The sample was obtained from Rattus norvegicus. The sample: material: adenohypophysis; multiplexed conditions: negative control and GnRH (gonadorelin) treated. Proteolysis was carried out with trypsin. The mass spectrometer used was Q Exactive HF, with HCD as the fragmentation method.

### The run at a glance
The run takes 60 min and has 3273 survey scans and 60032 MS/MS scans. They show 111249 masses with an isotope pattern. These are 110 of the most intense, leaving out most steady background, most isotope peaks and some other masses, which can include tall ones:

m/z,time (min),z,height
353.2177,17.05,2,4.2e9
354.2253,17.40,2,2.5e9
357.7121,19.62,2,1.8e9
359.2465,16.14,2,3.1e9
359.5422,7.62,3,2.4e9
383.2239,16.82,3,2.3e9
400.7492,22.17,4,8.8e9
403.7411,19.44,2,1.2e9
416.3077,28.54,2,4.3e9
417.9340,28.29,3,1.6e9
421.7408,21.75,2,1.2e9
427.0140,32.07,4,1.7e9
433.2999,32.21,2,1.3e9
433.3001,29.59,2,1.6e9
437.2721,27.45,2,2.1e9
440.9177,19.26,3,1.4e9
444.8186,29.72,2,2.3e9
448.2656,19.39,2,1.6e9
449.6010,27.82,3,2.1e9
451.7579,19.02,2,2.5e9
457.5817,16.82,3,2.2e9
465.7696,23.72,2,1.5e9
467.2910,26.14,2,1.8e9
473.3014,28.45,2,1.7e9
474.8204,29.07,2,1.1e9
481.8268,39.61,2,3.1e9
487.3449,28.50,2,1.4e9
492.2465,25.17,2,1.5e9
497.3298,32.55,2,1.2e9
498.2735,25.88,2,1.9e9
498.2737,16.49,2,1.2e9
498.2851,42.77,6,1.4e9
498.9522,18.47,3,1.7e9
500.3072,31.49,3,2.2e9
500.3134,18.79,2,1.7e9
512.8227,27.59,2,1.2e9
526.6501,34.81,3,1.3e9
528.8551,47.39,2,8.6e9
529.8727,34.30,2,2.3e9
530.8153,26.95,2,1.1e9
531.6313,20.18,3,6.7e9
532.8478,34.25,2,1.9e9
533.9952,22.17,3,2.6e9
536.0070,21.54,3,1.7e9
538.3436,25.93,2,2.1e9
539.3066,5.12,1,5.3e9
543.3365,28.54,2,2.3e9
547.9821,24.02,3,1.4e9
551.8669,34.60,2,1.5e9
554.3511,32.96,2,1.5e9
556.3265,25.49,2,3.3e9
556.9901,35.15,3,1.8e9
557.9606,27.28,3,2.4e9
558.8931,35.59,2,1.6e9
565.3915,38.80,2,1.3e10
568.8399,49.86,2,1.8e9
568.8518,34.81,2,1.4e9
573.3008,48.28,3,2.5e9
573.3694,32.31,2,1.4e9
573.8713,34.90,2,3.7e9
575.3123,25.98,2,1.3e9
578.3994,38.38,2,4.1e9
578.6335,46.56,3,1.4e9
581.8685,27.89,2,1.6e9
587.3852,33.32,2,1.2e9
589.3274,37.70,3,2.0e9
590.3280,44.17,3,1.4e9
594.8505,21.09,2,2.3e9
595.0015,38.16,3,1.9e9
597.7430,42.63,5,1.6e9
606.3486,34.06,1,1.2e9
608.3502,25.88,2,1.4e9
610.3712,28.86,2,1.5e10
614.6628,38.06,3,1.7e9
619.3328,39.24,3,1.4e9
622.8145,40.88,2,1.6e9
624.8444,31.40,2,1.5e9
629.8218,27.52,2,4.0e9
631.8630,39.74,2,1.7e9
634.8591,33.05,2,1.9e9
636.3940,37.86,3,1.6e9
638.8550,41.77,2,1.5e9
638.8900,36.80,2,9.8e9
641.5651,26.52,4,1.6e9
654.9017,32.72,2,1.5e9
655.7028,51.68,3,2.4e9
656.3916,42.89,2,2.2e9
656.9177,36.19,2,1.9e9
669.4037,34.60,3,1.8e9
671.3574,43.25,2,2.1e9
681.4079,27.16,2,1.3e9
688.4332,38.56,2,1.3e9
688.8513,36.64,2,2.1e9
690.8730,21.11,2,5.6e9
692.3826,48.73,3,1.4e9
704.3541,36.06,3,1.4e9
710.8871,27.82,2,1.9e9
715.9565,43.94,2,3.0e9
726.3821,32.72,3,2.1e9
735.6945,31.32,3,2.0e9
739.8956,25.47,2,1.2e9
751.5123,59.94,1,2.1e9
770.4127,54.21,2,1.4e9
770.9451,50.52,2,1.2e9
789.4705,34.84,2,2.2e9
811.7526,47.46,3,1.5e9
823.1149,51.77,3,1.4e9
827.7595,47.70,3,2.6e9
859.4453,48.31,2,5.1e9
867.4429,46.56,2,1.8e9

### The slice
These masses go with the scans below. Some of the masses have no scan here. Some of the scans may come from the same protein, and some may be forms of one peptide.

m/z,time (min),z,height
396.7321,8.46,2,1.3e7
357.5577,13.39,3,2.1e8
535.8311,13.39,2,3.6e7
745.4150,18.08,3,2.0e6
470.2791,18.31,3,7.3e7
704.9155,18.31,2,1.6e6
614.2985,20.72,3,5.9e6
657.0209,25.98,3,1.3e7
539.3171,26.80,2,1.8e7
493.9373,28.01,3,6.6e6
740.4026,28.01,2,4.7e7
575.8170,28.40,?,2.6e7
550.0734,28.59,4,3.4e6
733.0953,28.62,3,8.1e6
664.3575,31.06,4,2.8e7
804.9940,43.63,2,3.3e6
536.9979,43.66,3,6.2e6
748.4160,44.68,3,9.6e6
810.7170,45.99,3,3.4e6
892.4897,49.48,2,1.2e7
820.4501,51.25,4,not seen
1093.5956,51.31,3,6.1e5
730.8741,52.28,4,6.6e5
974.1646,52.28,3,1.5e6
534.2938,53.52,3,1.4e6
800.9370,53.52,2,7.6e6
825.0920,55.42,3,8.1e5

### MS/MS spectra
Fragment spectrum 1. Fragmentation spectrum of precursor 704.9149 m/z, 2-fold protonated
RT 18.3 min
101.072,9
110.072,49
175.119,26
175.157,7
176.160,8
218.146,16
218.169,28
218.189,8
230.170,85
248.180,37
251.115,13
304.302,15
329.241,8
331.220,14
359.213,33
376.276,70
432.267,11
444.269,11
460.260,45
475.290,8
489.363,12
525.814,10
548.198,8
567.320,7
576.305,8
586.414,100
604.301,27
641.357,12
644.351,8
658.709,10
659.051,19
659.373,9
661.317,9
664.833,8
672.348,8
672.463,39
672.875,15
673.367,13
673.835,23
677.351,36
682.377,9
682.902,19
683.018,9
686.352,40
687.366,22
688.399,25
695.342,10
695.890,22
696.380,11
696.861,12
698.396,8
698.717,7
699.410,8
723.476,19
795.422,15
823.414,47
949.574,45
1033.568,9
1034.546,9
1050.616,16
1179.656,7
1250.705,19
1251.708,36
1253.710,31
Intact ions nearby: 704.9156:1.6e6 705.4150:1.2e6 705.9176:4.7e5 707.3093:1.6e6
Likeliest peptide: [TMT6plex]-ETPEHPLK[TMT6plex] (confidence 0.99)
From: Cell cycle and apoptosis regulator 2 (Ccar2, F1LM55)
Assignments:
| m/z | ion |
|---|---|
| 110.072 | H immonium |
| 230.170 | tag ion |
| 331.220 | a1 |
| 359.213 | b1 |
| 376.276 | y1 |
| 432.267 | a2 |
| 460.260 | b2 |
| 475.290 | y6²⁺ |
| 489.363 | y2 |
| 525.814 | y7²⁺ |
| 586.414 | y3 |
| 686.352 | b4 |
| 723.476 | y4 |
| 795.422 | a5 |
| 823.414 | b5 |
| 949.574 | y6 |
| 1033.568 | b7 |
| 1050.616 | y7 |

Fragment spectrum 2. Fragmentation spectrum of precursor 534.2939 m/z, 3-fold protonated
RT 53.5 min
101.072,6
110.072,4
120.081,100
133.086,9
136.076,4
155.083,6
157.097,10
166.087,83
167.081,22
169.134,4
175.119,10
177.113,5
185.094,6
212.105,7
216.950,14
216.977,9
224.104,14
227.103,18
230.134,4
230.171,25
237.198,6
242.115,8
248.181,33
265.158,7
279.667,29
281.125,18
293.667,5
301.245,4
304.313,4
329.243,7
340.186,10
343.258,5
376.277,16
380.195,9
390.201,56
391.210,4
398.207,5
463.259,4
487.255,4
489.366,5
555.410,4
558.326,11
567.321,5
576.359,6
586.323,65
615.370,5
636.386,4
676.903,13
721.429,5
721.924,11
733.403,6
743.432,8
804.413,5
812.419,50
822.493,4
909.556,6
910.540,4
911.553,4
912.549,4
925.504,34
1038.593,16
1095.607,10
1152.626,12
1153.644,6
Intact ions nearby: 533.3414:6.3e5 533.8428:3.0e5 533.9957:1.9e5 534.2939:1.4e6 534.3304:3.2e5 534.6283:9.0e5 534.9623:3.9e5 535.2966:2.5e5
Likeliest peptide: [TMT6plex]-C[Carbamidomethyl]PVPELLGGPSVF (confidence 0.99)
From: Ig gamma-2B chain C region (Igh-1a, P20761)
Assignments:
| m/z | ion |
|---|---|
| 120.081 | F immonium |
| 155.083 | internal-GP |
| 157.097 | internal-PS-CO |
| 166.087 | y1 |
| 167.081 | internal-PS-H2O |
| 185.094 | internal-PS |
| 212.105 | internal-GGP |
| 224.104 | internal-GPS-H2O |
| 227.103 | internal-PE |
| 230.171 | tag ion |
| 242.115 | internal-GPS |
| 265.158 | y2 |
| 340.186 | internal-PEL |
| 390.201 | b1 |
| 487.255 | b2 |
| 558.326 | a3 |
| 586.323 | b3 |
| 812.419 | b5 |
| 925.504 | b6 |
| 1038.593 | b7 |
| 1095.607 | b8 |
| 1152.626 | b9 |

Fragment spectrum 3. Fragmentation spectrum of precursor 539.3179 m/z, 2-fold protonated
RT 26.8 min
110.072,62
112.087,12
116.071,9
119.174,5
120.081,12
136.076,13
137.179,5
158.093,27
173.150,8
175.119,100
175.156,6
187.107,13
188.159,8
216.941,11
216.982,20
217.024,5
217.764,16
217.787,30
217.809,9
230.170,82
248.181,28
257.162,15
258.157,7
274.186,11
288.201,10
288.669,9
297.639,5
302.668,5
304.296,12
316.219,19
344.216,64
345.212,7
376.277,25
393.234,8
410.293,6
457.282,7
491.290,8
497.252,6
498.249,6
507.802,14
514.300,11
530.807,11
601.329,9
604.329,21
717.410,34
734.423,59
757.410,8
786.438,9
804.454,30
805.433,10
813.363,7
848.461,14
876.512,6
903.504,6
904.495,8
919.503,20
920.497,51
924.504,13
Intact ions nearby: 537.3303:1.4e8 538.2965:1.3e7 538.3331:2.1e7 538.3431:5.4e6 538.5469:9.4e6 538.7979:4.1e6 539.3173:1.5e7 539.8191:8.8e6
Likeliest peptide: [TMT6plex]-NPYLSVR (confidence 0.45) / something unlisted (confidence 0.55)
From: Small ribosomal subunit protein mS31 (Mrps31, B0BN56), if the peptide is right
Assignments:
| m/z | ion |
|---|---|
| 112.087 | R-NH3 immonium |
| 136.076 | Y immonium |
| 158.093 | y1-NH3 |
| 175.119 | y1 |
| 187.107 | internal-SV |
| 230.170 | tag ion |
| 257.162 | y2-NH3 |
| 274.186 | y2 |
| 316.219 | a1 |
| 344.216 | b1 |
| 457.282 | y4-NH3 |
| 530.807 | p-NH3²⁺ |
| 604.329 | b3 |
| 717.410 | b4 |
| 734.423 | y6 |
| 786.438 | b5-H2O |
| 804.454 | b5 |
| 903.504 | b6 |

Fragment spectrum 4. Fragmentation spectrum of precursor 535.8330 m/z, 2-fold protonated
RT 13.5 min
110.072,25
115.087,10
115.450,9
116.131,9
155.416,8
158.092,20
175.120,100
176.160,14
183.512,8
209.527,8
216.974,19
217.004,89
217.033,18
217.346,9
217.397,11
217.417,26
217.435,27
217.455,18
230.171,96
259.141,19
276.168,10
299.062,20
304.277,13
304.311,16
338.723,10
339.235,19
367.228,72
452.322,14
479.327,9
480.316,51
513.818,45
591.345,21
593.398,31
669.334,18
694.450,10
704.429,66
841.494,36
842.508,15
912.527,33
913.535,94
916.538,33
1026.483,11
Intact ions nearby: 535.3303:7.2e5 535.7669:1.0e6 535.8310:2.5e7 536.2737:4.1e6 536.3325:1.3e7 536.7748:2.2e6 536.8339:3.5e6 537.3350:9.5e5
Likeliest peptide: [TMT6plex]-HIITTTR (confidence 0.99)
From: 3'(2'),5'-bisphosphate nucleotidase 1 (Bpnt1, Q9Z1N4)
Assignments:
| m/z | ion |
|---|---|
| 110.072 | H immonium |
| 158.092 | y1-NH3 |
| 175.120 | y1 |
| 230.171 | tag ion |
| 259.141 | y2-NH3 |
| 276.168 | y2 |
| 338.723 | b4-H2O²⁺ |
| 339.235 | a1 |
| 367.228 | b1 |
| 452.322 | a2 |
| 480.316 | b2 |
| 591.345 | y5 |
| 593.398 | b3 |
| 694.450 | b4 |
| 704.429 | y6 |

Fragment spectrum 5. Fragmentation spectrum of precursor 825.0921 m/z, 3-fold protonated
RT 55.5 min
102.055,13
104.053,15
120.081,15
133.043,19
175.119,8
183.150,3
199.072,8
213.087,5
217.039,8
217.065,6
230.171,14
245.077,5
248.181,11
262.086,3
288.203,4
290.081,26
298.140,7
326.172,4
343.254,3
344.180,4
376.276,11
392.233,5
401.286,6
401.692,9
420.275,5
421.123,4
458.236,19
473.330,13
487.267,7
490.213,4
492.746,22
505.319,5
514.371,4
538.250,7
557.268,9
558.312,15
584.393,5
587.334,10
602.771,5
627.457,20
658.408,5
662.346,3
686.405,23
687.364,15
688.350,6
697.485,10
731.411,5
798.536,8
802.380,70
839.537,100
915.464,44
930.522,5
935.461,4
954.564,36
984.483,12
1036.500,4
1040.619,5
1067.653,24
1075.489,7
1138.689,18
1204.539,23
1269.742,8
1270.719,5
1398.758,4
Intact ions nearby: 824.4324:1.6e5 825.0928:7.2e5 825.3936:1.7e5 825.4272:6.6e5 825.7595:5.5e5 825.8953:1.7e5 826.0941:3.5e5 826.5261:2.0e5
Likeliest peptide: [TMT6plex]-GEAAEDLC[Carbamidomethyl]EMALDPDLLLLR (confidence 0.99)
From: Cell cycle and apoptosis regulator 2 (Ccar2, F1LM55)
Assignments:
| m/z | ion |
|---|---|
| 102.055 | E immonium |
| 104.053 | M immonium |
| 133.043 | C(cam) immonium |
| 175.119 | y1 |
| 213.087 | internal-DP |
| 230.171 | tag ion |
| 245.077 | internal-ED |
| 262.086 | internal-C[Carbamidomethyl]E-CO |
| 288.203 | y2 |
| 290.081 | internal-C[Carbamidomethyl]E |
| 326.172 | internal-LDP |
| 401.286 | y3 |
| 420.275 | y7²⁺ |
| 421.123 | internal-C[Carbamidomethyl]EM |
| 487.267 | b3 |
| 514.371 | y4 |
| 558.312 | b4 |
| 627.457 | y5 |
| 687.364 | b5 |
| 802.380 | b6 |
| 839.537 | y7 |
| 915.464 | b7 |
| 954.564 | y8 |
| 1067.653 | y9 |
| 1075.489 | b8 |
| 1138.689 | y10 |
| 1204.539 | b9 |
| 1269.742 | y11 |
| 1398.758 | y12 |

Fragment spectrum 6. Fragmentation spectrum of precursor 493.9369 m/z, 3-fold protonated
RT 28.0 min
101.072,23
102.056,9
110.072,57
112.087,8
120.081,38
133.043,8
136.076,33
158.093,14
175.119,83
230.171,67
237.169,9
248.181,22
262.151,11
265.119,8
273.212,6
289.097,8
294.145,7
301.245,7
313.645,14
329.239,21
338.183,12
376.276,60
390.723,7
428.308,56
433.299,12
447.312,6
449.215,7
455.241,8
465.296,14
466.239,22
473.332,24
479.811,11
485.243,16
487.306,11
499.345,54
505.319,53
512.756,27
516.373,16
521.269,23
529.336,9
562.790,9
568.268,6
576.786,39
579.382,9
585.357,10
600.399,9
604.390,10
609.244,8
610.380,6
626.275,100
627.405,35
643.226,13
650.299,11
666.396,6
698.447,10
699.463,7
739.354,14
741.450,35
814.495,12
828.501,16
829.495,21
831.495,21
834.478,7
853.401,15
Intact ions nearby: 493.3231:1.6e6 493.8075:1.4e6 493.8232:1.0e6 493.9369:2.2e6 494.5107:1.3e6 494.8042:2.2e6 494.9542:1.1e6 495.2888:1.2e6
Likeliest peptide: [TMT6plex]-VVAQNIC[Carbamidomethyl]QYR (confidence 0.99)
From: Cell cycle and apoptosis regulator 2 (Ccar2, F1LM55)
Assignments:
| m/z | ion |
|---|---|
| 101.072 | Q immonium |
| 112.087 | R-NH3 immonium |
| 133.043 | C(cam) immonium |
| 136.076 | Y immonium |
| 158.093 | y1-NH3 |
| 175.119 | y1 |
| 230.171 | tag ion |
| 289.097 | internal-C[Carbamidomethyl]Q |
| 301.245 | a1 |
| 329.239 | b1 |
| 338.183 | y2 |
| 428.308 | b2 |
| 449.215 | y3-NH3 |
| 466.239 | y3 |
| 499.345 | b3 |
| 609.244 | y4-NH3 |
| 610.380 | b4-NH3 |
| 626.275 | y4 |
| 627.405 | b4 |
| 739.354 | y5 |
| 741.450 | b5 |
| 853.401 | y6 |

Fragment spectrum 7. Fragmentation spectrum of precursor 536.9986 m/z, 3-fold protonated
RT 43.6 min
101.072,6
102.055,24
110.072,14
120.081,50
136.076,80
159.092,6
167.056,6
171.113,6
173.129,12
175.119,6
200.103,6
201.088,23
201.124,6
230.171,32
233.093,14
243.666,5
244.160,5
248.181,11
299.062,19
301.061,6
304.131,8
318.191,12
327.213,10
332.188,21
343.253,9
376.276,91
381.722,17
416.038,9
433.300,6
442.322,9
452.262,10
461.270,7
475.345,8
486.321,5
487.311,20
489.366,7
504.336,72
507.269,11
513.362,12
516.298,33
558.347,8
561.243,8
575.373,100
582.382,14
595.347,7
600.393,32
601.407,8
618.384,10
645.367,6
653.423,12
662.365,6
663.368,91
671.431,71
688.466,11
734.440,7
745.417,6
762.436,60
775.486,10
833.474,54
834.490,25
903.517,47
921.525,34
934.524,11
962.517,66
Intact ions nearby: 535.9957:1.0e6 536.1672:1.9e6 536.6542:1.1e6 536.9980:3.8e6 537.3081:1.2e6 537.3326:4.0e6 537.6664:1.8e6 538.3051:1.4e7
Likeliest peptide: [TMT6plex]-LVASAYSIAQK[TMT6plex] (confidence 0.99)
From: 3'(2'),5'-bisphosphate nucleotidase 1 (Bpnt1, Q9Z1N4)
Assignments:
| m/z | ion |
|---|---|
| 101.072 | Q immonium |
| 136.076 | Y immonium |
| 171.113 | internal-VA |
| 173.129 | internal-SI-CO |
| 200.103 | internal-AQ |
| 201.124 | internal-SI |
| 230.171 | tag ion |
| 244.160 | y2-NH3²⁺ |
| 343.253 | b1 |
| 376.276 | y1 |
| 442.322 | b2 |
| 461.270 | y6-NH3²⁺ |
| 486.321 | y2-H2O |
| 487.311 | y2-NH3 |
| 504.336 | y2 |
| 513.362 | b3 |
| 558.347 | y3-NH3 |
| 575.373 | y3 |
| 582.382 | b4-H2O |
| 600.393 | b4 |
| 653.423 | b5-H2O |
| 671.431 | b5 |
| 688.466 | y4 |
| 775.486 | y5 |
| 834.490 | b6 |
| 903.517 | b7-H2O |
| 921.525 | b7 |

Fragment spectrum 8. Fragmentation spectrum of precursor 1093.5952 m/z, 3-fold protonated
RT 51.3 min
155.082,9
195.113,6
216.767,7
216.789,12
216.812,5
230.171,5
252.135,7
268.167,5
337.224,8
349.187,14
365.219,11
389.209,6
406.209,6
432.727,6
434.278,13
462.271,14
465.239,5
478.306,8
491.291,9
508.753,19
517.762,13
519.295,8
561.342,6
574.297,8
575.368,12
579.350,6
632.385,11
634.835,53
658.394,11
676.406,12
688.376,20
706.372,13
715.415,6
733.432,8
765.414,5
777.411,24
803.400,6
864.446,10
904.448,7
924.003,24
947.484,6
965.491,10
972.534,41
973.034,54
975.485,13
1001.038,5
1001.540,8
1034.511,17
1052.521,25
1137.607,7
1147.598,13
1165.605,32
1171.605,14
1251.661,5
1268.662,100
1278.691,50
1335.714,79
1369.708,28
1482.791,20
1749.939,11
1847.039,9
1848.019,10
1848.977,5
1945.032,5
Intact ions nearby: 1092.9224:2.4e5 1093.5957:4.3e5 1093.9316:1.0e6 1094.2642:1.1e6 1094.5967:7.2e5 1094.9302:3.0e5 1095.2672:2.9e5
Likeliest peptide: [TMT6plex]-NFSGAASTSLLGPPPGLLTPPVATDLSQNAR (confidence 0.99)
From: Cell cycle and apoptosis regulator 2 (Ccar2, F1LM55)
Assignments:
| m/z | ion |
|---|---|
| 155.082 | internal-GP |
| 195.113 | internal-PP |
| 230.171 | tag ion |
| 252.135 | internal-GPP |
| 268.167 | internal-LGP |
| 349.187 | internal-GPPP |
| 365.219 | internal-LGPP |
| 462.271 | internal-PPPGL |
| 478.306 | internal-PPGLL |
| 579.350 | internal-PPGLLT |
| 634.835 | y12²⁺ |
| 688.376 | y6 |
| 706.372 | b5 |
| 777.411 | b6 |
| 803.400 | y7 |
| 864.446 | b7 |
| 904.448 | y8 |
| 924.003 | y18²⁺ |
| 947.484 | b8-H2O |
| 965.491 | b8 |
| 972.534 | y19²⁺ |
| 973.034 | y19²⁺ iso1 |
| 975.485 | y9 |
| 1001.038 | y20²⁺ |
| 1001.540 | y20²⁺ iso1 |
| 1034.511 | b9-H2O |
| 1052.521 | b9 |
| 1137.607 | a10 |
| 1147.598 | b10-H2O |
| 1165.605 | b10 |
| 1171.605 | y11 |
| 1268.662 | y12 |
| 1278.691 | b11 |
| 1335.714 | b12 |
| 1369.708 | y13 |
| 1482.791 | y14 |
| 1749.939 | y17 |

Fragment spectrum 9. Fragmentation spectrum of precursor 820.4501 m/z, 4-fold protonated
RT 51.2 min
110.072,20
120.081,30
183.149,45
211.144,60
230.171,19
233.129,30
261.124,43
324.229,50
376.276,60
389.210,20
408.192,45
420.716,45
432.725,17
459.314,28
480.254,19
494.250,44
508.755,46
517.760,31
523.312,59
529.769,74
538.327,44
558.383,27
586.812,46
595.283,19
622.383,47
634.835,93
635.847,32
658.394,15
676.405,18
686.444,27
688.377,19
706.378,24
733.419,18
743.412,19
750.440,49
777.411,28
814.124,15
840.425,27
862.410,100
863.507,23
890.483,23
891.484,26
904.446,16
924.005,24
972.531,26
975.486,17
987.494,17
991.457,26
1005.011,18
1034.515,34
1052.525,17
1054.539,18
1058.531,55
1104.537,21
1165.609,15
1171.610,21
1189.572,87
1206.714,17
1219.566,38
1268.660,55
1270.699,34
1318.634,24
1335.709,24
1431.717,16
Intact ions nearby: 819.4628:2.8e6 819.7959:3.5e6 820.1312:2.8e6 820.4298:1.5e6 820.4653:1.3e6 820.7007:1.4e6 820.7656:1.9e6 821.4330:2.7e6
The same neutral mass as scan 8, in a different charge state and at about the same time. The peaks in common include scan 8's y6, y8, y9, y11, y12, y12²⁺, y18²⁺ and y19²⁺.
Likeliest peptide: [TMT6plex]-NFSGAASTSLLGPPPGLLTPPVATDLSQNAR (confidence 0.90)
From: Cell cycle and apoptosis regulator 2 (Ccar2, F1LM55)
Assignments:
| m/z | ion |
|---|---|
| 120.081 | F immonium |
| 230.171 | tag ion |
| 634.835 | y12²⁺ |
| 688.377 | y6 |
| 706.378 | b5 |
| 777.411 | b6 |
| 904.446 | y8 |
| 924.005 | y18²⁺ |
| 972.531 | y19²⁺ |
| 975.486 | y9 |
| 1034.515 | b9-H2O |
| 1052.525 | b9 |
| 1165.609 | b10 |
| 1171.610 | y11 |
| 1268.660 | y12 |
| 1335.709 | b12 |
Probably mixed in: [TMT6plex]-HNIMDFAMPYFIQVM[Oxidation]K[TMT6plex], charge 3, m/z 820.43; its peaks: y1 376.276, y2 523.312, y3 622.383, y4 750.440, b5 840.425, b6 987.494, b7 1058.531, b8 1189.572

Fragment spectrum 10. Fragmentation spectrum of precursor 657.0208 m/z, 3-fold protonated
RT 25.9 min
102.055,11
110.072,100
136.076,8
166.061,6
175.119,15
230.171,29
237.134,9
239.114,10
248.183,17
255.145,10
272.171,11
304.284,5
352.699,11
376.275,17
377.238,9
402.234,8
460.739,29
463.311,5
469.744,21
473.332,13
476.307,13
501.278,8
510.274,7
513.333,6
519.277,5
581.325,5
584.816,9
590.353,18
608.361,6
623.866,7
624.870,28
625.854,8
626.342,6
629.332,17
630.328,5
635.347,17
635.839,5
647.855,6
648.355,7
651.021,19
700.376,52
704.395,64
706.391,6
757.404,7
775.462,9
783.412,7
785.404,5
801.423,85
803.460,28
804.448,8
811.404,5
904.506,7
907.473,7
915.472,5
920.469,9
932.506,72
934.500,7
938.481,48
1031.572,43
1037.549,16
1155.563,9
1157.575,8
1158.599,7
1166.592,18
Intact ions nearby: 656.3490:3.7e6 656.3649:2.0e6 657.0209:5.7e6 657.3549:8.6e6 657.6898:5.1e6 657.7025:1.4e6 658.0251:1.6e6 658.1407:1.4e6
Likeliest peptide: [TMT6plex]-FVNNVEVHTAQTQPR (confidence 0.99)
From: Ig gamma-2B chain C region (Igh-1a, P20761)
Assignments:
| m/z | ion |
|---|---|
| 102.055 | E immonium |
| 110.072 | H immonium |
| 175.119 | y1 |
| 230.171 | tag ion |
| 237.134 | internal-VH |
| 239.114 | internal-HT |
| 255.145 | y2-NH3 |
| 272.171 | y2 |
| 377.238 | b1 |
| 460.739 | y8-H2O²⁺ |
| 469.744 | y8²⁺ |
| 476.307 | b2 |
| 501.278 | y4 |
| 510.274 | y9-H2O²⁺ |
| 519.277 | y9²⁺ |
| 584.816 | b8²⁺ |
| 590.353 | b3 |
| 626.342 | b9-H2O²⁺ |
| 629.332 | y5 |
| 635.347 | b9²⁺ |
| 651.021 | p-H2O³⁺ |
| 700.376 | y6 |
| 704.395 | b4 |
| 775.462 | a5 |
| 783.412 | y7-H2O |
| 785.404 | b12²⁺ |
| 801.423 | y7 |
| 803.460 | b5 |
| 904.506 | a6 |
| 915.472 | b6-NH3 |
| 920.469 | y8-H2O |
| 932.506 | b6 |
| 938.481 | y8 |
| 1031.572 | b7 |
| 1037.549 | y9 |
| 1166.592 | y10 |

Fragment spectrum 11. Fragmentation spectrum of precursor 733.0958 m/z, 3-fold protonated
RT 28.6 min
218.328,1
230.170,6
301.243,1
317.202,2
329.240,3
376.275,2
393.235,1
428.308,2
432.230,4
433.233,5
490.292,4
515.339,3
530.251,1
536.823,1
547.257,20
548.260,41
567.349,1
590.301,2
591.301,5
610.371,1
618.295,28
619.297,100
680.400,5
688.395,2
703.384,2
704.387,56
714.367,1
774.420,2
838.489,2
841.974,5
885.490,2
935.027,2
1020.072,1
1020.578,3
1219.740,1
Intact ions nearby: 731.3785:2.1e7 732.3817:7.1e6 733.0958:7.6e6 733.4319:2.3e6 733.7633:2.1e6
Likeliest peptide: [TMT6plex]-VVSPPEPEK[TMT6plex]EEAAK[TMT6plex] (confidence 0.90)
From: Cell cycle and apoptosis regulator 2 (Ccar2, F1LM55)
Assignments:
| m/z | ion |
|---|---|
| 230.170 | tag ion |
| 301.243 | a1 |
| 329.240 | b1 |
| 376.275 | y1 |
| 428.308 | b2 |
| 515.339 | b3 |
| 567.349 | y6²⁺ |
| 680.400 | y8²⁺ |
| 838.489 | b6 |
| 841.974 | y11²⁺ |
| 885.490 | y12²⁺ |
| 935.027 | y13²⁺ |

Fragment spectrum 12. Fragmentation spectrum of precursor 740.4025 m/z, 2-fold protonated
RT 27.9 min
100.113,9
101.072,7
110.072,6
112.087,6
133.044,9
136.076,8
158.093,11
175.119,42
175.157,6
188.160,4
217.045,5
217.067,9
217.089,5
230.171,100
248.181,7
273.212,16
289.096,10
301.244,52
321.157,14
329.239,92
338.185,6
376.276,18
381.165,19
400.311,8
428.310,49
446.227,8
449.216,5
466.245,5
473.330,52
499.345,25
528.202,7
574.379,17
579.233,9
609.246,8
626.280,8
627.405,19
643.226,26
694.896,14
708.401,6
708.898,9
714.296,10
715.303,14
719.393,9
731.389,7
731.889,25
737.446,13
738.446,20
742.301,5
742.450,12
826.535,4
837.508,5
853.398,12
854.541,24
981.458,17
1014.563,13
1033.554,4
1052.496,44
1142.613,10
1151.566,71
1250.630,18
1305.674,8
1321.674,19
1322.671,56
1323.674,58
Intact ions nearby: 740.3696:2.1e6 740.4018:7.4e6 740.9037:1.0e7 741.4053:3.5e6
The same neutral mass as scan 6, at another charge and at about the same time. Shared peaks include scan 6's b2, b3, b4, y1, y2, y3, y4 and y6.
Likeliest peptide: [TMT6plex]-VVAQNIC[Carbamidomethyl]QYR (confidence 0.99)
From: Cell cycle and apoptosis regulator 2 (Ccar2, F1LM55)
Assignments:
| m/z | ion |
|---|---|
| 101.072 | Q immonium |
| 112.087 | R-NH3 immonium |
| 133.044 | C(cam) immonium |
| 136.076 | Y immonium |
| 158.093 | y1-NH3 |
| 175.119 | y1 |
| 230.171 | tag ion |
| 289.096 | internal-C[Carbamidomethyl]Q |
| 301.244 | a1 |
| 321.157 | y2-NH3 |
| 329.239 | b1 |
| 338.185 | y2 |
| 400.311 | a2 |
| 428.310 | b2 |
| 449.216 | y3-NH3 |
| 466.245 | y3 |
| 499.345 | b3 |
| 609.246 | y4-NH3 |
| 626.280 | y4 |
| 627.405 | b4 |
| 731.389 | p-H2O²⁺ |
| 731.889 | p-NH3²⁺ |
| 826.535 | a6 |
| 837.508 | b6-NH3 |
| 853.398 | y6 |
| 854.541 | b6 |
| 981.458 | y7 |
| 1014.563 | b7 |
| 1052.496 | y8 |
| 1142.613 | b8 |
| 1151.566 | y9 |
| 1305.674 | b9 |

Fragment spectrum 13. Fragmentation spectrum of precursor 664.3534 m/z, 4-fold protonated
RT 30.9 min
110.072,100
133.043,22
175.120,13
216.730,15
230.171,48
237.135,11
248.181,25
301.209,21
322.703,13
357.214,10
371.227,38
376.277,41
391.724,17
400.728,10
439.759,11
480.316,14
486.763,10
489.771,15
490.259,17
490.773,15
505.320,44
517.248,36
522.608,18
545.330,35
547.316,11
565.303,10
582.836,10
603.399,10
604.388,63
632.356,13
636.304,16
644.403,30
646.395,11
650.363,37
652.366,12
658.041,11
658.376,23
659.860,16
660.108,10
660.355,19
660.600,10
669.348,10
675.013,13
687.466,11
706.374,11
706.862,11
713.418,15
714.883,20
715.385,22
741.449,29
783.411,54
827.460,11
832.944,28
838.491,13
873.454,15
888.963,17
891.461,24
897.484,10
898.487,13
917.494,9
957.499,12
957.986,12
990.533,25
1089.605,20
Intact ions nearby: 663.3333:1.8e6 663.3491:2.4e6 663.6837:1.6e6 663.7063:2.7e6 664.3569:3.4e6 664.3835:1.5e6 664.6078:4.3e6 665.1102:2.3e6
Likeliest peptide: [TMT6plex]-APFVC[Carbamidomethyl]SVVHEGLHNHHVEK[TMT6plex] (confidence 0.90)
From: Ig gamma-2B chain C region (Igh-1a, P20761)
Assignments:
| m/z | ion |
|---|---|
| 110.072 | H immonium |
| 133.043 | C(cam) immonium |
| 230.171 | tag ion |
| 237.135 | internal-VH |
| 301.209 | b1 |
| 371.227 | y4²⁺ |
| 376.277 | y1 |
| 439.759 | y5²⁺ |
| 505.320 | y2 |
| 522.608 | y11³⁺ |
| 545.330 | b3 |
| 565.303 | y7²⁺ |
| 604.388 | y3 |
| 644.403 | b4 |
| 650.363 | y9²⁺ |
| 659.860 | p-H2O⁴⁺ |
| 660.108 | p-NH3⁴⁺ |
| 660.355 | p-NH3⁴⁺ iso1 |
| 660.600 | p-NH3⁴⁺ iso2 |
| 669.348 | b10-H2O²⁺ |
| 706.374 | y10-NH3²⁺ |
| 706.862 | b11²⁺ |
| 714.883 | y10²⁺ |
| 715.385 | y10²⁺ iso1 |
| 741.449 | y4 |
| 783.411 | y11²⁺ |
| 832.944 | y12²⁺ |
| 873.454 | b6-H2O |
| 888.963 | b14²⁺ |
| 891.461 | b6 |
| 917.494 | y14-NH3²⁺ |
| 957.499 | b15²⁺ |
| 990.533 | b7 |
| 1089.605 | b8 |

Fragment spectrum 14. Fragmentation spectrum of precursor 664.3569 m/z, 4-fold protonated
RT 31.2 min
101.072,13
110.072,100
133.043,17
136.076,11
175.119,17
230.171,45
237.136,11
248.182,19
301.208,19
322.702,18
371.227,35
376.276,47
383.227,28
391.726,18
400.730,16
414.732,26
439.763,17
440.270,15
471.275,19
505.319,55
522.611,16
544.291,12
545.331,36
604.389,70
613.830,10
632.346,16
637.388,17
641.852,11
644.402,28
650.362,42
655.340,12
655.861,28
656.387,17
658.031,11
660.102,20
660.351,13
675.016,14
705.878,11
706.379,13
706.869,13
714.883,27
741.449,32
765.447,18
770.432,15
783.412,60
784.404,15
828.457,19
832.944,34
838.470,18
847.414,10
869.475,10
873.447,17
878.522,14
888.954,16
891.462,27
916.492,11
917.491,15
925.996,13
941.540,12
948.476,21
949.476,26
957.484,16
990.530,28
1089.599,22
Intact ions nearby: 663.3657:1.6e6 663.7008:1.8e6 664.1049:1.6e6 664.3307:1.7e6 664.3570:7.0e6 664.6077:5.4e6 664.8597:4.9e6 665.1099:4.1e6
Same precursor as scan 13 and at about the same time. Shared peaks include scan 13's y3, y4, y4²⁺, y9²⁺, y10²⁺, y11²⁺, y11³⁺ and y12²⁺.
Likeliest peptide: [TMT6plex]-APFVC[Carbamidomethyl]SVVHEGLHNHHVEK[TMT6plex] (confidence 0.99)
From: Ig gamma-2B chain C region (Igh-1a, P20761)
Assignments:
| m/z | ion |
|---|---|
| 110.072 | H immonium |
| 133.043 | C(cam) immonium |
| 230.171 | tag ion |
| 237.136 | internal-VH |
| 301.208 | b1 |
| 371.227 | y4²⁺ |
| 376.276 | y1 |
| 505.319 | y2 |
| 522.611 | y11³⁺ |
| 545.331 | b3 |
| 604.389 | y3 |
| 613.830 | b9²⁺ |
| 641.852 | y9-NH3²⁺ |
| 644.402 | b4 |
| 650.362 | y9²⁺ |
| 660.102 | p-NH3⁴⁺ |
| 660.351 | p-NH3⁴⁺ iso1 |
| 705.878 | y10-H2O²⁺ |
| 706.379 | y10-H2O²⁺ iso1 |
| 706.869 | b11²⁺ |
| 714.883 | y10²⁺ |
| 741.449 | y4 |
| 783.412 | y11²⁺ |
| 832.944 | y12²⁺ |
| 873.447 | b6-H2O |
| 888.954 | b14²⁺ |
| 891.462 | b6 |
| 917.491 | y14-NH3²⁺ |
| 925.996 | y14²⁺ |
| 948.476 | b15-H2O²⁺ |
| 957.484 | b15²⁺ |
| 990.530 | b7 |
| 1089.599 | b8 |

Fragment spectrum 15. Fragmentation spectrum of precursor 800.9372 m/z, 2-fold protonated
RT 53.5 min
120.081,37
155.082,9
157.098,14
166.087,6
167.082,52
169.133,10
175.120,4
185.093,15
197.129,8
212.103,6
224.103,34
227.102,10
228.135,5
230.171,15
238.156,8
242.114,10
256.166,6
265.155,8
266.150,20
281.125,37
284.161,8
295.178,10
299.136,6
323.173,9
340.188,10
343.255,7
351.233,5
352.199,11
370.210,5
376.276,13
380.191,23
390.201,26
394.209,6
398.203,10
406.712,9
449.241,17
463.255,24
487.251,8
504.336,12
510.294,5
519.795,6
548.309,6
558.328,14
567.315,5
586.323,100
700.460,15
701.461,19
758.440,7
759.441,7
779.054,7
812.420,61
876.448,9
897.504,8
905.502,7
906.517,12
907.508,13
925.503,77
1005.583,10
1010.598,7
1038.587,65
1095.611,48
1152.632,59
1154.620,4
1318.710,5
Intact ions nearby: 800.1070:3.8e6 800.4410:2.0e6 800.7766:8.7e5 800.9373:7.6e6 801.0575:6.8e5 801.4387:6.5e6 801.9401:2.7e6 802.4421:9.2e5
Same neutral mass as scan 2, in a different charge state and at about the same time. Shared peaks include that scan's b3, b5, b6, b7, b8, b9, y1 and y2.
Likeliest peptide: [TMT6plex]-C[Carbamidomethyl]PVPELLGGPSVF (confidence 0.99)
From: Ig gamma-2B chain C region (Igh-1a, P20761)
Assignments:
| m/z | ion |
|---|---|
| 120.081 | F immonium |
| 155.082 | internal-GP |
| 157.098 | internal-PS-CO |
| 166.087 | y1 |
| 167.082 | internal-PS-H2O |
| 169.133 | internal-PV-CO |
| 185.093 | internal-PS |
| 197.129 | internal-PV |
| 212.103 | internal-GGP |
| 224.103 | internal-GPS-H2O |
| 227.102 | internal-PE |
| 228.135 | internal-LGG |
| 230.171 | tag ion |
| 242.114 | internal-GPS |
| 265.155 | y2 |
| 266.150 | internal-PSV-H2O |
| 284.161 | internal-PSV |
| 299.136 | internal-GGPS |
| 340.188 | internal-PEL |
| 390.201 | b1 |
| 449.241 | y4 |
| 487.251 | b2 |
| 510.294 | internal-PELLG |
| 558.328 | a3 |
| 567.315 | internal-PELLGG |
| 586.323 | b3 |
| 812.420 | b5 |
| 897.504 | a6 |
| 925.503 | b6 |
| 1010.598 | a7 |
| 1038.587 | b7 |
| 1095.611 | b8 |
| 1152.632 | b9 |
| 1318.710 | b11-H2O |

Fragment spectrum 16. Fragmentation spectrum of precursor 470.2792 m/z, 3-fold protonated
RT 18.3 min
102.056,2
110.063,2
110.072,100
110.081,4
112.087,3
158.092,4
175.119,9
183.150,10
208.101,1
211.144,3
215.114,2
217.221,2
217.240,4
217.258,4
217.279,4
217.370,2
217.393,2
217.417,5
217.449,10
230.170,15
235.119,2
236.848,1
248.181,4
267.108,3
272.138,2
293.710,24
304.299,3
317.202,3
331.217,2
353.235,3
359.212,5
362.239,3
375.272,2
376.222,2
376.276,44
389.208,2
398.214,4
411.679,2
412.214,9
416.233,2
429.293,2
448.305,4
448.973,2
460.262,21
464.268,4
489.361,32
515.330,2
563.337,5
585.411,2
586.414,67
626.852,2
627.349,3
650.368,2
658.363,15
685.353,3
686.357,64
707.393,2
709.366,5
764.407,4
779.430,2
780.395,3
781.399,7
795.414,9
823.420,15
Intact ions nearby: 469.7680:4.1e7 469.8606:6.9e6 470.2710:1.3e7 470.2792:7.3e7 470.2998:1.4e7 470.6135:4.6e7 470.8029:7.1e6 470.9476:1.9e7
The same neutral mass as scan 1, in a different charge state and at about the same time. Recurring here: scan 1's b1, b2, b4, b5, y1, y2 and y3.
Likeliest peptide: [TMT6plex]-ETPEHPLK[TMT6plex] (confidence 0.99)
From: Cell cycle and apoptosis regulator 2 (Ccar2, F1LM55)
Assignments:
| m/z | ion |
|---|---|
| 102.056 | E immonium |
| 110.072 | H immonium |
| 183.150 | internal-PL-CO |
| 211.144 | internal-PL |
| 230.170 | tag ion |
| 235.119 | internal-HP |
| 267.108 | internal-EH |
| 293.710 | y3²⁺ |
| 331.217 | a1 |
| 359.212 | b1 |
| 362.239 | y4²⁺ |
| 376.276 | y1 |
| 412.214 | b5²⁺ |
| 460.262 | b2 |
| 489.361 | y2 |
| 586.414 | y3 |
| 658.363 | a4 |
| 686.357 | b4 |
| 823.420 | b5 |

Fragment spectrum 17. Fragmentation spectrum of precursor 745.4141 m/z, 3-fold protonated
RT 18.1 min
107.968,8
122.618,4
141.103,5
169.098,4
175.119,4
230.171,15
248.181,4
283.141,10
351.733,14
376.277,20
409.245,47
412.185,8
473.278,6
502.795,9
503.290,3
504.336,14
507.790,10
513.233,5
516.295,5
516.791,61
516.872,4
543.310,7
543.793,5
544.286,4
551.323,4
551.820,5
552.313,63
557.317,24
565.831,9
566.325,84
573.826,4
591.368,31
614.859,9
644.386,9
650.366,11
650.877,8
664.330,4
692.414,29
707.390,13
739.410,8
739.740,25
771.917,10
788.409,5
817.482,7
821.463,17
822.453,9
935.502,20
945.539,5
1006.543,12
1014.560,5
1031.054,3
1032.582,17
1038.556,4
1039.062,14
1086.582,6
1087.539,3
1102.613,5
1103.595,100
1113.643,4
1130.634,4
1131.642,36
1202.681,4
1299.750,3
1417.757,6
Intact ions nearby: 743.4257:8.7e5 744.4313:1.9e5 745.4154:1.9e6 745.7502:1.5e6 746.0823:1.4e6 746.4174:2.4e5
Likeliest peptide: [TMT6plex]-K[TMT6plex]DDQSVPANETSQK[TMT6plex] (confidence 0.99)
From: Small ribosomal subunit protein mS31 (Mrps31, B0BN56)
Assignments:
| m/z | ion |
|---|---|
| 141.103 | internal-PA-CO |
| 169.098 | internal-PA |
| 230.171 | tag ion |
| 283.141 | internal-PAN |
| 351.733 | b2²⁺ |
| 376.277 | y1 |
| 409.245 | b3²⁺ |
| 412.185 | internal-PANE |
| 473.278 | b4²⁺ |
| 504.336 | y2 |
| 507.790 | b5-H2O²⁺ |
| 513.233 | internal-PANET |
| 516.791 | b5²⁺ |
| 543.793 | y8-NH3²⁺ |
| 557.317 | b6-H2O²⁺ |
| 566.325 | b6²⁺ |
| 591.368 | y3 |
| 614.859 | b7²⁺ |
| 650.366 | b8²⁺ |
| 692.414 | y4 |
| 707.390 | b9²⁺ |
| 739.410 | p-H2O³⁺ |
| 739.740 | p-NH3³⁺ |
| 771.917 | b10²⁺ |
| 817.482 | b3 |
| 821.463 | y5 |
| 935.502 | y6 |
| 945.539 | b4 |
| 1006.543 | y7 |
| 1014.560 | b5-H2O |
| 1032.582 | b5 |
| 1086.582 | y8-NH3 |
| 1103.595 | y8 |
| 1113.643 | b6-H2O |
| 1131.642 | b6 |
| 1202.681 | y9 |
| 1299.750 | b8 |
| 1417.757 | y11 |

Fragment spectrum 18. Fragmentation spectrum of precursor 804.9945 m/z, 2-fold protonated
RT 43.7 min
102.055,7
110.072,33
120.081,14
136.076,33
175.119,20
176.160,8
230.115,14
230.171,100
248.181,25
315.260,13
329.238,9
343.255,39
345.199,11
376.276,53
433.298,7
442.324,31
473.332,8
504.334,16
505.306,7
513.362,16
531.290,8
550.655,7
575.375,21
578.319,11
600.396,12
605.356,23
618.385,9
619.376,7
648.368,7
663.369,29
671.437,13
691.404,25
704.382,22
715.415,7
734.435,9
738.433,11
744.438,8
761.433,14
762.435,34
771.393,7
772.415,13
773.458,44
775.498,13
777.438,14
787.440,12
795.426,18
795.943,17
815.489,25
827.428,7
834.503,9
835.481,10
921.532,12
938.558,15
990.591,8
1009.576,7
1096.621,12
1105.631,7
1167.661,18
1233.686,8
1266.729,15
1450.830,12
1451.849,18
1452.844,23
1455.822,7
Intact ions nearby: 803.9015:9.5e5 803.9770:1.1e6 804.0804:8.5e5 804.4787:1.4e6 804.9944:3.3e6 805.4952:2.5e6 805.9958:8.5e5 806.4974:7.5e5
Same neutral mass as scan 7, in a different charge state and at about the same time. The peaks in common include that scan's b4, b5, b6, b7, y1, y2, y3 and y5.
Likeliest peptide: [TMT6plex]-LVASAYSIAQK[TMT6plex] (confidence 0.99)
From: 3'(2'),5'-bisphosphate nucleotidase 1 (Bpnt1, Q9Z1N4)
Assignments:
| m/z | ion |
|---|---|
| 136.076 | Y immonium |
| 230.115 | internal-ASA |
| 230.171 | tag ion |
| 315.260 | a1 |
| 343.255 | b1 |
| 376.276 | y1 |
| 442.324 | b2 |
| 504.334 | y2 |
| 505.306 | y7²⁺ |
| 513.362 | b3 |
| 575.375 | y3 |
| 600.396 | b4 |
| 671.437 | b5 |
| 775.498 | y5 |
| 834.503 | b6 |
| 921.532 | b7 |
| 938.558 | y6 |
| 1009.576 | y7 |
| 1096.621 | y8 |
| 1105.631 | b9 |
| 1167.661 | y9 |
| 1233.686 | b10 |
| 1266.729 | y10 |

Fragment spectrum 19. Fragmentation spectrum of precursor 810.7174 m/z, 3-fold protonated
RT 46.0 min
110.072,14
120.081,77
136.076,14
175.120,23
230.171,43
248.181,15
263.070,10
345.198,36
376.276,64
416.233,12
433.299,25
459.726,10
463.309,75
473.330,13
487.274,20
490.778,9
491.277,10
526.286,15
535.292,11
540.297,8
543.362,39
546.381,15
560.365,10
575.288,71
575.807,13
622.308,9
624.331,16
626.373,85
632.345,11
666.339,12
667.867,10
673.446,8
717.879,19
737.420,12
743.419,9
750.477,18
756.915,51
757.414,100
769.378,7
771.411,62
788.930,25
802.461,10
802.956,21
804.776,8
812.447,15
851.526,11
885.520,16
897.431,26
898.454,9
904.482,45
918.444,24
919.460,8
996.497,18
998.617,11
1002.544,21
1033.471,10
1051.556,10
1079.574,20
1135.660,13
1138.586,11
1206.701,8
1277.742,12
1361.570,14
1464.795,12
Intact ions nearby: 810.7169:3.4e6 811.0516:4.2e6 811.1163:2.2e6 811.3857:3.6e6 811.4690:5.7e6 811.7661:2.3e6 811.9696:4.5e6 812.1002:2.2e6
Likeliest peptide: [TMT6plex]-N[Deamidated]TEPVM[Oxidation]DSDGSFFMYSK[TMT6plex] (confidence 0.99)
From: Ig gamma-2B chain C region (Igh-1a, P20761)
Assignments:
| m/z | ion |
|---|---|
| 120.081 | F immonium |
| 136.076 | Y immonium |
| 230.171 | tag ion |
| 263.070 | internal-M[Oxidation]D |
| 345.198 | b1 |
| 376.276 | y1 |
| 463.309 | y2 |
| 575.288 | b3 |
| 626.373 | y3 |
| 743.419 | a5 |
| 757.414 | y4 |
| 771.411 | b5 |
| 904.482 | y5 |
| 918.444 | b6 |
| 1033.471 | b7 |
| 1051.556 | y6 |
| 1138.586 | y7 |
| 1361.570 | b11-H2O |

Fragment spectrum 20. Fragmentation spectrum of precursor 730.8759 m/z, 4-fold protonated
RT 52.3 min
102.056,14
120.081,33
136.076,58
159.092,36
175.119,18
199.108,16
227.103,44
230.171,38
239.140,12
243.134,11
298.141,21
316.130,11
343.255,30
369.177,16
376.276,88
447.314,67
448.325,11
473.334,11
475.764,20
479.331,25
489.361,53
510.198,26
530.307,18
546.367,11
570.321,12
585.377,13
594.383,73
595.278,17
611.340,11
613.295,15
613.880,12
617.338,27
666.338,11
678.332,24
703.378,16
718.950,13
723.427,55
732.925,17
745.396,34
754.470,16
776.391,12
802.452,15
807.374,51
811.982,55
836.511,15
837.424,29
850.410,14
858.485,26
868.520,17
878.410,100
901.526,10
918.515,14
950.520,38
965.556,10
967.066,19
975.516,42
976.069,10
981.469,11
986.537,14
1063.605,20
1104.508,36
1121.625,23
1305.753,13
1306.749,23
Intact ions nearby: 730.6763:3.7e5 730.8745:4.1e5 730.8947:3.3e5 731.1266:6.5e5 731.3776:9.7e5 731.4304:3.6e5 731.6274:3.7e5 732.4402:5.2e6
Likeliest peptide: [TMT6plex]-AFDDEAPEPEAAPSLWEIEFAK[TMT6plex] (confidence 0.90)
From: Small ribosomal subunit protein mS31 (Mrps31, B0BN56)
Assignments:
| m/z | ion |
|---|---|
| 102.056 | E immonium |
| 120.081 | F immonium |
| 159.092 | W immonium |
| 230.171 | tag ion |
| 298.141 | internal-EAP |
| 369.177 | internal-PEAA |
| 376.276 | y1 |
| 447.314 | y2 |
| 594.383 | y3 |
| 595.278 | internal-PEPEAA |
| 613.295 | internal-PSLWE |
| 678.332 | b4 |
| 723.427 | y4 |
| 807.374 | b5 |
| 836.511 | y5 |
| 878.410 | b6 |
| 965.556 | y6 |
| 1104.508 | b8 |

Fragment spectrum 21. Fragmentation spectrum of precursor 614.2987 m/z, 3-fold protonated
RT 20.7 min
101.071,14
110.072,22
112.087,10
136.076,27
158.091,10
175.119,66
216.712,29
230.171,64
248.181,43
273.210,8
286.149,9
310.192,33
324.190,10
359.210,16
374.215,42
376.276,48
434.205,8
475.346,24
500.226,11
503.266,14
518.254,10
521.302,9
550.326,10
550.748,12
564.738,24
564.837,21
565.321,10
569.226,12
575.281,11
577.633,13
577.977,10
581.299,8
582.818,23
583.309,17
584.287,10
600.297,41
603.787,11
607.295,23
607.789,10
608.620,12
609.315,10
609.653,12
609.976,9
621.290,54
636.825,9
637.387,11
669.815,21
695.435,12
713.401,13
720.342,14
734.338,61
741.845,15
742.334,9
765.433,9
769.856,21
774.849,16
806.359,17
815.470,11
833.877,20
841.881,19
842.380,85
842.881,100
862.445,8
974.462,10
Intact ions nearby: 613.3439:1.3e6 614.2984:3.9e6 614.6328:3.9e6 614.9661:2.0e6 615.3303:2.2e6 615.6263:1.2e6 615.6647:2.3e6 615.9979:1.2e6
Likeliest peptide: unknown

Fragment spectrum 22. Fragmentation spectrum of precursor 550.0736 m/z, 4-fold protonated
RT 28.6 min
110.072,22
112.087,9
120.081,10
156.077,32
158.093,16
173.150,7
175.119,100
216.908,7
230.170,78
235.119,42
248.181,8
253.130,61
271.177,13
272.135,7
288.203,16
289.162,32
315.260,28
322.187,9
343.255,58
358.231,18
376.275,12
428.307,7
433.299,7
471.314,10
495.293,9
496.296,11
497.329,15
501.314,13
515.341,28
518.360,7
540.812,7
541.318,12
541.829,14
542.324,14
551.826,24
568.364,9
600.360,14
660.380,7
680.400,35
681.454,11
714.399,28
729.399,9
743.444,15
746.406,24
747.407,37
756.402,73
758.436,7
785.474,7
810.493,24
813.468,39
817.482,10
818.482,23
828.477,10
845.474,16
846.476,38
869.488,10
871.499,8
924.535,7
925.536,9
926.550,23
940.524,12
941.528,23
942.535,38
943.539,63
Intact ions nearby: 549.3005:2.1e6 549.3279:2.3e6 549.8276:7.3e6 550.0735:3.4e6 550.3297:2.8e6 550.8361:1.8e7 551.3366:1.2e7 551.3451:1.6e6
Same neutral mass as scan 11, at another charge and at about the same time. Recurring here: that scan's b2, b3, y1 and y8²⁺.
Likeliest peptide: [TMT6plex]-VVSPPEPEK[TMT6plex]EEAAK[TMT6plex] (confidence 0.90)
From: Cell cycle and apoptosis regulator 2 (Ccar2, F1LM55)
Assignments:
| m/z | ion |
|---|---|
| 230.170 | tag ion |
| 376.275 | y1 |
| 428.307 | b2 |
| 497.329 | b3-H2O |
| 515.341 | b3 |
| 680.400 | y8²⁺ |
| 758.436 | y5-H2O |

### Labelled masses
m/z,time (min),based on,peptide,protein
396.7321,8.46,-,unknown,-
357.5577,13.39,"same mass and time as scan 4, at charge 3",[TMT6plex]-HIITTTR,Bpnt1
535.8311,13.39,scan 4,[TMT6plex]-HIITTTR,Bpnt1
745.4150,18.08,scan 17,[TMT6plex]-K[TMT6plex]DDQSVPANETSQK[TMT6plex],Mrps31
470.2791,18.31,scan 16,[TMT6plex]-ETPEHPLK[TMT6plex],Ccar2
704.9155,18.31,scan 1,[TMT6plex]-ETPEHPLK[TMT6plex],Ccar2
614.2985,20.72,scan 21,unknown,-
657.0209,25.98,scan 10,[TMT6plex]-FVNNVEVHTAQTQPR,Igh-1a
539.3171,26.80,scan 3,[TMT6plex]-NPYLSVR (only a guess),"Mrps31, if the peptide is right"
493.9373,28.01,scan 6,[TMT6plex]-VVAQNIC[Carbamidomethyl]QYR,Ccar2
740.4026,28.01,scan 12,[TMT6plex]-VVAQNIC[Carbamidomethyl]QYR,Ccar2
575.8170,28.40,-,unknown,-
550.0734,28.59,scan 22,[TMT6plex]-VVSPPEPEK[TMT6plex]EEAAK[TMT6plex],Ccar2
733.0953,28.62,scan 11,[TMT6plex]-VVSPPEPEK[TMT6plex]EEAAK[TMT6plex],Ccar2
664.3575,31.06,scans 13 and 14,[TMT6plex]-APFVC[Carbamidomethyl]SVVHEGLHNHHVEK[TMT6plex],Igh-1a
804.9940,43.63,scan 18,[TMT6plex]-LVASAYSIAQK[TMT6plex],Bpnt1
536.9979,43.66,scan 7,[TMT6plex]-LVASAYSIAQK[TMT6plex],Bpnt1
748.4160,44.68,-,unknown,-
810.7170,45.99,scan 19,[TMT6plex]-N[Deamidated]TEPVM[Oxidation]DSDGSFFMYSK[TMT6plex],Igh-1a
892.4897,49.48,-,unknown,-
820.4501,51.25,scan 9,[TMT6plex]-NFSGAASTSLLGPPPGLLTPPVATDLSQNAR,Ccar2
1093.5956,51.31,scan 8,[TMT6plex]-NFSGAASTSLLGPPPGLLTPPVATDLSQNAR,Ccar2
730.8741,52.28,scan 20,[TMT6plex]-AFDDEAPEPEAAPSLWEIEFAK[TMT6plex],Mrps31
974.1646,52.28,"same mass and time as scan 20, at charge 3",[TMT6plex]-AFDDEAPEPEAAPSLWEIEFAK[TMT6plex],Mrps31
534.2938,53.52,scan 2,[TMT6plex]-C[Carbamidomethyl]PVPELLGGPSVF,Igh-1a
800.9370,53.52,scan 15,[TMT6plex]-C[Carbamidomethyl]PVPELLGGPSVF,Igh-1a
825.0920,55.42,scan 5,[TMT6plex]-GEAAEDLC[Carbamidomethyl]EMALDPDLLLLR,Ccar2

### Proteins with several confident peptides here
- Scans 1, 5, 6, 8, 9, 11, 12, 16 and 22: 5 peptides of Cell cycle and apoptosis regulator 2 (Ccar2, F1LM55). These scans cover residues 17-47, 337-344, 566-579, 636-655 and 747-756 of its 922 residues.
- Scans 2, 10, 13, 14, 15 and 19: 4 peptides of Ig gamma-2B chain C region (Igh-1a, P20761). These scans cover residues 115-127, 164-178, 279-295 and 307-325 of its 333 residues.
- Scans 4, 7 and 18: 2 peptides of 3'(2'),5'-bisphosphate nucleotidase 1 (Bpnt1, Q9Z1N4). These scans cover residues 11-21 and 190-196 of its 308 residues.
- Scans 17 and 20: 2 peptides of Small ribosomal subunit protein mS31 (Mrps31, B0BN56). These scans cover residues 61-74 and 254-275 of its 387 residues. Scan 3 may belong here too.